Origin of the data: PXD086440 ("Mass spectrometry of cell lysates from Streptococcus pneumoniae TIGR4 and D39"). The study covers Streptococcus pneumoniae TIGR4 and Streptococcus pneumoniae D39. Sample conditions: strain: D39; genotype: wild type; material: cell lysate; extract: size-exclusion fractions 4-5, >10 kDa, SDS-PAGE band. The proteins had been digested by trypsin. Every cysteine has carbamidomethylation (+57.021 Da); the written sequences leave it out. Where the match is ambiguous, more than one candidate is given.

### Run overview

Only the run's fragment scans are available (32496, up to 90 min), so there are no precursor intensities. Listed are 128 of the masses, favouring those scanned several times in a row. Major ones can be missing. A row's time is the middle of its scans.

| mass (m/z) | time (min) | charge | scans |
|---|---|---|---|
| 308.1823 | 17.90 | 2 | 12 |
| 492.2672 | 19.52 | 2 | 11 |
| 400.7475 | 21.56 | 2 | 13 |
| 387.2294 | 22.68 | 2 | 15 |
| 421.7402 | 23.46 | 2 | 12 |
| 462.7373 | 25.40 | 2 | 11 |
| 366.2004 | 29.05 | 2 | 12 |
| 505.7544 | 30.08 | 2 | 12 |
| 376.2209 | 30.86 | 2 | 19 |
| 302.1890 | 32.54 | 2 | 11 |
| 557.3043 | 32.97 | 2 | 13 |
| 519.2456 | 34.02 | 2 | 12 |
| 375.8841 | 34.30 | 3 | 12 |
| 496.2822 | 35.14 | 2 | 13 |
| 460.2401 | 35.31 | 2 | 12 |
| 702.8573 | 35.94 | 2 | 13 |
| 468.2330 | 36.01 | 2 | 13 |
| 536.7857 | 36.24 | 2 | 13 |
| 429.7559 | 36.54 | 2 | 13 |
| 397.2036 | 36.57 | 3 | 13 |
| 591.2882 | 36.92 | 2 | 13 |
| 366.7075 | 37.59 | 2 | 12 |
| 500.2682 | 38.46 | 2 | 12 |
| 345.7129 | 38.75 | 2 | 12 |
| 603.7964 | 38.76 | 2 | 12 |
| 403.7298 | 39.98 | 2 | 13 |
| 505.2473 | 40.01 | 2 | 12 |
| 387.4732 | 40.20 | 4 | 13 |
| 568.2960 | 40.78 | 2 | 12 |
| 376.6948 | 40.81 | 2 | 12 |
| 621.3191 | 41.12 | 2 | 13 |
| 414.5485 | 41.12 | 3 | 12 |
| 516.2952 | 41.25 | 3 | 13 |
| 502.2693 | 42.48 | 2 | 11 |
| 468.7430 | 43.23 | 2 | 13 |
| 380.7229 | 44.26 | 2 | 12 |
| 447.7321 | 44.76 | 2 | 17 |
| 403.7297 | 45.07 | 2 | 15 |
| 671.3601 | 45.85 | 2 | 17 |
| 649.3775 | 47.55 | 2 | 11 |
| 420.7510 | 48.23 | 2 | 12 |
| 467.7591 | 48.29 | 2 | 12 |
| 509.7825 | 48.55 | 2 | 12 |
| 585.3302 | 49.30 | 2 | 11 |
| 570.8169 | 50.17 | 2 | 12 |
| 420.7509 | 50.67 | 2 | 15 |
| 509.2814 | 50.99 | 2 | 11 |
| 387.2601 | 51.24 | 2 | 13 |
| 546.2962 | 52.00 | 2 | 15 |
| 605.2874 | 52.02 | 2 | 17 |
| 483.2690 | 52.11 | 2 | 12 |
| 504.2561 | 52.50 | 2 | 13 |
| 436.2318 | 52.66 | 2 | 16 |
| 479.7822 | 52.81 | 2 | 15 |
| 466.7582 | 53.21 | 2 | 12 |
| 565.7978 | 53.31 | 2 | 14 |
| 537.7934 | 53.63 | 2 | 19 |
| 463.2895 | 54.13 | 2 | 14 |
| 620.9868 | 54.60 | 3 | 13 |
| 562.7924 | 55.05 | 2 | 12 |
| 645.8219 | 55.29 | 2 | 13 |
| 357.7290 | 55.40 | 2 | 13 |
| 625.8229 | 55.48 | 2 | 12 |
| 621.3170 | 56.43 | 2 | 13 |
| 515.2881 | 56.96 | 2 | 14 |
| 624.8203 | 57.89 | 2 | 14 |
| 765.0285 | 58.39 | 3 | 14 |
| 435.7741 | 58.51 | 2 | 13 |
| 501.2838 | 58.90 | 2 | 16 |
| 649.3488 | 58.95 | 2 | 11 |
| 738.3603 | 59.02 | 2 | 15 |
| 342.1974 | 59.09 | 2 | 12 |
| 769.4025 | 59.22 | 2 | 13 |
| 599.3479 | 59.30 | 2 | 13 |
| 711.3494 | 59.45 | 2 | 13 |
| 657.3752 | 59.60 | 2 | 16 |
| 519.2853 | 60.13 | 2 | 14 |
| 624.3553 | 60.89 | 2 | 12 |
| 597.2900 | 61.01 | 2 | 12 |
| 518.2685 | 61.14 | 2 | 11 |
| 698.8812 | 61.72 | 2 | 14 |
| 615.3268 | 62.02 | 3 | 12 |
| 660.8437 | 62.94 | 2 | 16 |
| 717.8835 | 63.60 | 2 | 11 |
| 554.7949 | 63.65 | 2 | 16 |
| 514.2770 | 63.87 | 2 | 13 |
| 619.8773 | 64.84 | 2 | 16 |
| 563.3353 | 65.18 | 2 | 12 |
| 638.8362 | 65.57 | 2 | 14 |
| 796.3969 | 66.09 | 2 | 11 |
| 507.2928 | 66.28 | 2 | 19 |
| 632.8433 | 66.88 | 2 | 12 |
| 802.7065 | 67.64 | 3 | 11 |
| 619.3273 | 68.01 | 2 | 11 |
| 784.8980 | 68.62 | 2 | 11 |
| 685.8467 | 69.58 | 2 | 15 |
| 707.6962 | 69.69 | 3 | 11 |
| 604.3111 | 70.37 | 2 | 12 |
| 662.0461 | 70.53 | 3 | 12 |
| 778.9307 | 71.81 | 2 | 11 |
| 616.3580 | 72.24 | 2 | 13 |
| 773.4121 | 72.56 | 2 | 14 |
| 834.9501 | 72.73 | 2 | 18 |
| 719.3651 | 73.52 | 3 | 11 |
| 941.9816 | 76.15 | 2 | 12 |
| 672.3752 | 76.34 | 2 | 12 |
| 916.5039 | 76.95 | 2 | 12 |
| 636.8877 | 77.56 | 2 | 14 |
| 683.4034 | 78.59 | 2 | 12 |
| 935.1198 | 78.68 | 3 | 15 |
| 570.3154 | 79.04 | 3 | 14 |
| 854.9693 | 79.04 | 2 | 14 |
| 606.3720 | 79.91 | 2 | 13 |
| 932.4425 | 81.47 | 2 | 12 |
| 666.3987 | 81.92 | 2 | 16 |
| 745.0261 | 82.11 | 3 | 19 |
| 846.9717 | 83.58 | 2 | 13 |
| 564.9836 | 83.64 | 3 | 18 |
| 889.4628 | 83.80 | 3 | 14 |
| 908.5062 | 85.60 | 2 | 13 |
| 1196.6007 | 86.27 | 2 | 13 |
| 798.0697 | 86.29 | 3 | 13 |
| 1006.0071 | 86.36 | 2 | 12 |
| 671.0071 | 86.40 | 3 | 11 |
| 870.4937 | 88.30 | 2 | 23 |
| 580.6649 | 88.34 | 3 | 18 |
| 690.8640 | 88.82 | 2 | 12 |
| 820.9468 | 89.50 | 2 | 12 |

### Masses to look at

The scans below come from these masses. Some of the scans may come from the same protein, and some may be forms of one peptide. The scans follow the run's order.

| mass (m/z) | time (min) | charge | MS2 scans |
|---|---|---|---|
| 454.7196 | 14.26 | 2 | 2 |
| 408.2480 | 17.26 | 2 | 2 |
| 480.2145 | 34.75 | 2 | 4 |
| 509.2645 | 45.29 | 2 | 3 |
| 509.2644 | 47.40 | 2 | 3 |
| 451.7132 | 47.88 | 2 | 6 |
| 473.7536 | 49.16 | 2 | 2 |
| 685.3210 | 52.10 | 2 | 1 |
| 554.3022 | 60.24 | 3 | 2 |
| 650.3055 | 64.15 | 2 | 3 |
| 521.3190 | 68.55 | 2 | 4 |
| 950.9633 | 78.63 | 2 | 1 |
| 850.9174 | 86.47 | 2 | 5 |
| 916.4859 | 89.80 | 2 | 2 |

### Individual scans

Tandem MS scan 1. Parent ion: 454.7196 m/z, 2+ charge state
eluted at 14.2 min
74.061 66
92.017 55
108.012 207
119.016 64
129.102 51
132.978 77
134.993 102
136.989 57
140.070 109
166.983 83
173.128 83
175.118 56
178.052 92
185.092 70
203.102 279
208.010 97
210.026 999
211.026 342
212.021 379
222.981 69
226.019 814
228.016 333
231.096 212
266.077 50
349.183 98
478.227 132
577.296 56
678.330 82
Candidate peptides: {"TETVESSR": 0.99}
Protein: Capsular polysaccharide biosynthesis protein, putative (SPD_1619, A0A0H2ZN23)
Peak labels: 74.061 is a1, 175.118 is y1, 203.102 is a2, 231.096 is b2, 349.183 is y3, 478.227 is y4, 577.296 is y5, 678.330 is y6

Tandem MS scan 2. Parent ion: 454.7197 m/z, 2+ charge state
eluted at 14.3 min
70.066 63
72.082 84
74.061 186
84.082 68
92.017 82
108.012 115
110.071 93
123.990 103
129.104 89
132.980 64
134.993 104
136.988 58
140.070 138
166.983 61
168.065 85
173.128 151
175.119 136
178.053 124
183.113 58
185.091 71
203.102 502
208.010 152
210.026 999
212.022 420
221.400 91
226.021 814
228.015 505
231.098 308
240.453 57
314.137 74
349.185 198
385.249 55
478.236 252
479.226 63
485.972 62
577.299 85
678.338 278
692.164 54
The same precursor as scan 1 and at about the same time. Shared peaks include that scan's b2, y1, y3, y5 and y6.
Candidate peptides: {"TETVESSR": 0.99}
Protein: Capsular polysaccharide biosynthesis protein, putative (SPD_1619, A0A0H2ZN23)
Peak labels: 72.082 is imm(V), 74.061 is a1, 175.119 is y1, 203.102 is a2, 231.098 is b2, 314.137 is b3-H2O, 349.185 is y3, 577.299 is y5, 678.338 is y6

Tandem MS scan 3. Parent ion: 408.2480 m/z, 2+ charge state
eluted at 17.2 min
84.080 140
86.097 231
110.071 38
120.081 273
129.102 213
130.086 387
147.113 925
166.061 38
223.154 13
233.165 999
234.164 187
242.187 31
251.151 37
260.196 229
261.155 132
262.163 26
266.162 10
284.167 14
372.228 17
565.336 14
Candidate peptides: {"IHPLAHK": 0.85}
Protein: Capsular polysaccharide biosynthesis protein, putative (SPD_1619, A0A0H2ZN23)
Peak labels: 84.080 is imm(K-NH3), 86.097 is imm(L/I), 110.071 is imm(H), 129.102 is y1-H2O, 130.086 is y1-NH3, 147.113 is y1, 223.154 is a2, 251.151 is b2, 266.162 is y2-H2O, 284.167 is y2, 565.336 is y5

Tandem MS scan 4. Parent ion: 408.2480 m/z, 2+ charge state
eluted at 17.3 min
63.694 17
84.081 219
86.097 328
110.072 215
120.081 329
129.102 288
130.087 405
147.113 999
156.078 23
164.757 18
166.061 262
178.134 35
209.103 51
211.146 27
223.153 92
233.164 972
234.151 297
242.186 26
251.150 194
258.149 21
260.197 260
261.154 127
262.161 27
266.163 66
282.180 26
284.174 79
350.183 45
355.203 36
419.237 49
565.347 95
Same precursor as scan 3 and at about the same time. Recurring here: scan 3's b2, y1, y2 and y5.
Candidate peptides: {"IHPLAHK": 0.95}
Protein: Capsular polysaccharide biosynthesis protein, putative (SPD_1619, A0A0H2ZN23)
Peak labels: 84.081 is imm(K-NH3), 86.097 is imm(L/I), 110.072 is imm(H), 129.102 is y1-H2O, 130.087 is y1-NH3, 147.113 is y1, 209.103 is internal-AH, 211.146 is internal-PL, 223.153 is a2, 251.150 is b2, 266.163 is y2-H2O, 282.180 is internal-PLA, 284.174 is y2, 419.237 is internal-HPLA, 565.347 is y5

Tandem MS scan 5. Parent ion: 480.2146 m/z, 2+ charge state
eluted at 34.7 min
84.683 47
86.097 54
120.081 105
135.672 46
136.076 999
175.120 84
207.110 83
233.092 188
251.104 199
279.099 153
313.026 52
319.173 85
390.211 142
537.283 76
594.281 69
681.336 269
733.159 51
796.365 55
Candidate peptides: {"YDSGFAGSR": 0.99}
Protein: Capsular polysaccharide biosynthesis protein, putative (SPD_1619, A0A0H2ZN23)
Peak labels: 120.081 is imm(F), 136.076 is imm(Y), 175.120 is y1, 251.104 is a2, 279.099 is b2, 319.173 is y3, 390.211 is y4, 537.283 is y5, 681.336 is y7, 796.365 is y8

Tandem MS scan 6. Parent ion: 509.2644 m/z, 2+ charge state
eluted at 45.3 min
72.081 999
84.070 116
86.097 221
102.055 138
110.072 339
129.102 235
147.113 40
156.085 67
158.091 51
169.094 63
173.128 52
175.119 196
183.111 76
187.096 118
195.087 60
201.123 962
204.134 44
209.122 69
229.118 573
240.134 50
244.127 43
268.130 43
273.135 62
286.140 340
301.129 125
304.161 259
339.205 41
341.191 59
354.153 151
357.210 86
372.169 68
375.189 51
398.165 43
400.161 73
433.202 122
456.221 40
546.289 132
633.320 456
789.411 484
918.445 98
Candidate peptides: {"VEGVSLEER": 0.99}
Protein: Capsular polysaccharide biosynthesis protein, putative (SPD_1619, A0A0H2ZN23)
Peak labels: 72.081 is imm(V), 86.097 is imm(L/I), 102.055 is imm(E), 158.091 is y1-NH3, 175.119 is y1, 201.123 is a2, 229.118 is b2, 244.127 is internal-GVS, 268.130 is b3-H2O, 286.140 is b3, 304.161 is y2, 357.210 is internal-GVSL, 433.202 is y3, 546.289 is y4, 633.320 is y5, 789.411 is y7, 918.445 is y8

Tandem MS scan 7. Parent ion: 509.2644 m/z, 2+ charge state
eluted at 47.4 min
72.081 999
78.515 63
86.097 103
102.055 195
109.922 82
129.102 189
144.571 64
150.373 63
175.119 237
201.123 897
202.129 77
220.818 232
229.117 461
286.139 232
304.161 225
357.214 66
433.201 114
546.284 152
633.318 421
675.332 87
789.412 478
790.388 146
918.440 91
Same precursor as scan 6, but 2 min later. Recurring here: scan 6's b3, y1, y2, y3, y4, y5, y7 and y8.
Candidate peptides: {"VEGVSLEER": 0.99}
Protein: Capsular polysaccharide biosynthesis protein, putative (SPD_1619, A0A0H2ZN23)
Peak labels: 72.081 is imm(V), 86.097 is imm(L/I), 102.055 is imm(E), 175.119 is y1, 201.123 is a2, 229.117 is b2, 286.139 is b3, 304.161 is y2, 357.214 is internal-GVSL, 433.201 is y3, 546.284 is y4, 633.318 is y5, 789.412 is y7, 918.440 is y8

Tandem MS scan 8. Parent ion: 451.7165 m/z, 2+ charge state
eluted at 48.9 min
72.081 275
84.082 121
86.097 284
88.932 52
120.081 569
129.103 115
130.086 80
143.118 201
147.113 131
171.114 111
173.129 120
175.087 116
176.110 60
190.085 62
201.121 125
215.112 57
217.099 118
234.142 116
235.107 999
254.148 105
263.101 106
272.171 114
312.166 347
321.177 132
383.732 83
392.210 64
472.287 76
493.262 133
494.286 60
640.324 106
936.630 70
Candidate peptides: {"DFFTASSK": 0.99}
Protein: Capsular polysaccharide biosynthesis protein, putative (SPD_1619, A0A0H2ZN23)
Peak labels: 84.082 is imm(K-NH3), 120.081 is imm(F), 129.103 is y1-H2O, 130.086 is y1-NH3, 147.113 is y1, 234.142 is y2, 235.107 is a2, 263.101 is b2, 321.177 is y3, 392.210 is y4, 493.262 is y5, 640.324 is y6

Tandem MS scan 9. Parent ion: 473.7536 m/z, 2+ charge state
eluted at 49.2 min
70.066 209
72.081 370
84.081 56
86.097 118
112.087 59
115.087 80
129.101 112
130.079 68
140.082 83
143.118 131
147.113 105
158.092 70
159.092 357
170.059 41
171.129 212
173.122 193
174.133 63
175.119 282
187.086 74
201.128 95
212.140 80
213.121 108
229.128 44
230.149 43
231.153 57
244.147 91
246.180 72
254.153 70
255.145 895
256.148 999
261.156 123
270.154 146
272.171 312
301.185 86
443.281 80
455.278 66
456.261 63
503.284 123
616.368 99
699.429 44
Candidate peptides: {"SGWITTGPK": 0.99}
Protein: Capsular polysaccharide biosynthesis protein, putative (SPD_1619, A0A0H2ZN23)
Peak labels: 70.066 is imm(P), 84.081 is imm(K-NH3), 86.097 is imm(L/I), 129.101 is y1-H2O, 147.113 is y1, 159.092 is imm(W), 301.185 is y3, 503.284 is y5, 616.368 is y6

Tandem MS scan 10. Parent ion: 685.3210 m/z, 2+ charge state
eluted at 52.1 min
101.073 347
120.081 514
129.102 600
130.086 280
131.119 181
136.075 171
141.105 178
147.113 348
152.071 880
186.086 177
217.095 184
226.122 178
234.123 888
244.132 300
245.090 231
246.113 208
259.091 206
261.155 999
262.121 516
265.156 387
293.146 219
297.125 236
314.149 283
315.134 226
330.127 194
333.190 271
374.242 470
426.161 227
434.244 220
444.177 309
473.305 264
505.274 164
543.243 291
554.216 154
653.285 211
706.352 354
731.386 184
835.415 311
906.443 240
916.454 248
Candidate peptides: {"NFTTAEGGSATWK": 0.99}
Protein: Capsular polysaccharide biosynthesis protein, putative (SPD_1619, A0A0H2ZN23)
Peak labels: 120.081 is imm(F), 129.102 is y1-H2O, 130.086 is y1-NH3, 147.113 is y1, 234.123 is a2, 245.090 is b2-NH3, 262.121 is b2, 333.190 is y2, 434.244 is y3, 505.274 is y4, 706.352 is y7, 906.443 is y9

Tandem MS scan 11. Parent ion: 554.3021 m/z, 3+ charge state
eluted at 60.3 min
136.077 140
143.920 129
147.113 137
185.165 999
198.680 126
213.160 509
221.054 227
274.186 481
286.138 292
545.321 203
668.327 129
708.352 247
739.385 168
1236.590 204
Candidate peptides: {"IVIVSDSAHALGSTYK": 0.90}
Protein: Capsular polysaccharide biosynthesis protein, putative (SPD_1619, A0A0H2ZN23)
Peak labels: 136.077 is imm(Y), 147.113 is y1, 185.165 is a2, 213.160 is b2, 668.327 is y13++, 1236.590 is y12

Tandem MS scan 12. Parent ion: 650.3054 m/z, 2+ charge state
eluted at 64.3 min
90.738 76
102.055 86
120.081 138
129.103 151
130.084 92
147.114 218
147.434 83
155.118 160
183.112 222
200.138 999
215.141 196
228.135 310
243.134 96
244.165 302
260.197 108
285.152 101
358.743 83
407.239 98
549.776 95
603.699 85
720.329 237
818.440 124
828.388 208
Candidate peptides: {"NLGFDMTNYPK": 0.90}
Protein: Capsular polysaccharide biosynthesis protein, putative (SPD_1619, A0A0H2ZN23)
Peak labels: 120.081 is imm(F), 129.103 is y1-H2O, 130.084 is y1-NH3, 147.114 is y1, 200.138 is a2, 228.135 is b2, 244.165 is y2, 285.152 is b3

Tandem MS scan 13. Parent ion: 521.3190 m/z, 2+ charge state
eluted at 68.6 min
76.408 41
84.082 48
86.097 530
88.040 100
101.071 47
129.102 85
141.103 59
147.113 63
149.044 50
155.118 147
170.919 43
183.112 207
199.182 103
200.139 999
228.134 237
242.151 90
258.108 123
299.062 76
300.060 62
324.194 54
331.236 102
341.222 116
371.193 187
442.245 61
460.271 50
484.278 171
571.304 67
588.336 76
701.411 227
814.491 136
Candidate peptides: {"NLIIQELAK": 0.99}
Protein: Capsular polysaccharide biosynthesis protein, putative (SPD_1619, A0A0H2ZN23)
Peak labels: 84.082 is imm(K-NH3), 86.097 is imm(L/I), 101.071 is imm(Q), 129.102 is y1-H2O, 147.113 is y1, 200.139 is a2, 228.134 is b2, 242.151 is internal-IQ, 258.108 is internal-QE, 324.194 is b3-NH3, 331.236 is y3, 341.222 is b3, 371.193 is internal-IQE, 460.271 is y4, 484.278 is internal-IIQE, 571.304 is y5-NH3, 588.336 is y5, 701.411 is y6, 814.491 is y7

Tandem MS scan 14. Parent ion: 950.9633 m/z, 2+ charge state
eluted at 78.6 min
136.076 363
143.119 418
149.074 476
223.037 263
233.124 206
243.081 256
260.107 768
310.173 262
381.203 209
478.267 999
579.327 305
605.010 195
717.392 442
Candidate peptides: {"MQLGSWEYDIVTPAYK": 0.60}
Protein: Capsular polysaccharide biosynthesis protein, putative (SPD_1619, A0A0H2ZN23), if the peptide is right
Peak labels: 136.076 is imm(Y), 243.081 is b2-NH3, 260.107 is b2, 310.173 is y2, 478.267 is y4

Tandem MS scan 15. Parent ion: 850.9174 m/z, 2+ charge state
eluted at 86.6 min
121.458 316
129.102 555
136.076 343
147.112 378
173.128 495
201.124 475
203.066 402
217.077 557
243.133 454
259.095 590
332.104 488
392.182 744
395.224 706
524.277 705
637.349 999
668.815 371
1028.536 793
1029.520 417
Candidate peptides: {"LSDEEVDYIIETFK": 0.90}
Protein: Capsular polysaccharide biosynthesis protein, putative (SPD_1619, A0A0H2ZN23)
Peak labels: 129.102 is y1-H2O, 136.076 is imm(Y), 147.112 is y1, 173.128 is a2, 201.124 is b2, 203.066 is internal-SD, 243.133 is internal-IE, 392.182 is internal-DYI, 395.224 is y3, 524.277 is y4, 637.349 is y5, 1028.536 is y8

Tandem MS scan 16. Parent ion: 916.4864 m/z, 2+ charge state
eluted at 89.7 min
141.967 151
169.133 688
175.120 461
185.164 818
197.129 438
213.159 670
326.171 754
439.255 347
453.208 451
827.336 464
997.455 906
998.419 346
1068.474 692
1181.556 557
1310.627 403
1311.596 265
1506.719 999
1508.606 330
Candidate peptides: {"VIIPVELAGIVCDYDR": 0.99}
Protein: Capsular polysaccharide biosynthesis protein, putative (SPD_1619, A0A0H2ZN23)
Peak labels: 169.133 is internal-PV-CO, 175.120 is y1, 185.164 is a2, 197.129 is internal-PV, 213.159 is b2, 326.171 is internal-PVE, 439.255 is internal-IPVE, 453.208 is y3, 827.336 is y6, 997.455 is y8, 1068.474 is y9, 1181.556 is y10, 1310.627 is y11, 1506.719 is y13

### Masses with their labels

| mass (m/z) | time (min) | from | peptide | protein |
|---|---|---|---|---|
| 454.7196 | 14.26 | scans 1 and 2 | TETVESSR | Capsular polysaccharide biosynthesis protein, putative (A0A0H2ZN23) |
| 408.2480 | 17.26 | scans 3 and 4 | IHPLAHK | Capsular polysaccharide biosynthesis protein, putative (A0A0H2ZN23) |
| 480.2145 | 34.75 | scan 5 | YDSGFAGSR | Capsular polysaccharide biosynthesis protein, putative (A0A0H2ZN23) |
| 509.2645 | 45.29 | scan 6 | VEGVSLEER | Capsular polysaccharide biosynthesis protein, putative (A0A0H2ZN23) |
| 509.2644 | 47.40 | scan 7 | VEGVSLEER | Capsular polysaccharide biosynthesis protein, putative (A0A0H2ZN23) |
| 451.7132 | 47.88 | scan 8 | DFFTASSK | Capsular polysaccharide biosynthesis protein, putative (A0A0H2ZN23) |
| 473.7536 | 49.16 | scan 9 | SGWITTGPK | Capsular polysaccharide biosynthesis protein, putative (A0A0H2ZN23) |
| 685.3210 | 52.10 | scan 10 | NFTTAEGGSATWK | Capsular polysaccharide biosynthesis protein, putative (A0A0H2ZN23) |
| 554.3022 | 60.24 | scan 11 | IVIVSDSAHALGSTYK | Capsular polysaccharide biosynthesis protein, putative (A0A0H2ZN23) |
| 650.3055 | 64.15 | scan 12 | NLGFDMTNYPK | Capsular polysaccharide biosynthesis protein, putative (A0A0H2ZN23) |
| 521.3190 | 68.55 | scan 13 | NLIIQELAK | Capsular polysaccharide biosynthesis protein, putative (A0A0H2ZN23) |
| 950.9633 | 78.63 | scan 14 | MQLGSWEYDIVTPAYK (uncertain) | Capsular polysaccharide biosynthesis protein, putative (A0A0H2ZN23), if the peptide is right |
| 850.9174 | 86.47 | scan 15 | LSDEEVDYIIETFK | Capsular polysaccharide biosynthesis protein, putative (A0A0H2ZN23) |
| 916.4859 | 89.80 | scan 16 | VIIPVELAGIVCDYDR | Capsular polysaccharide biosynthesis protein, putative (A0A0H2ZN23) |

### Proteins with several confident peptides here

- Scans 1, 2, 3, 4, 5, 6, 7, 8, 9, 10, 11, 12, 13, 15 and 16: 12 peptides of Capsular polysaccharide biosynthesis protein, putative (SPD_1619, A0A0H2ZN23). These scans cover residues 27-35, 125-140, 150-157, 165-180, 200-212, 289-312, 319-336, 356-366 and 383-396 of its 408 residues. Scan 14 may belong here too.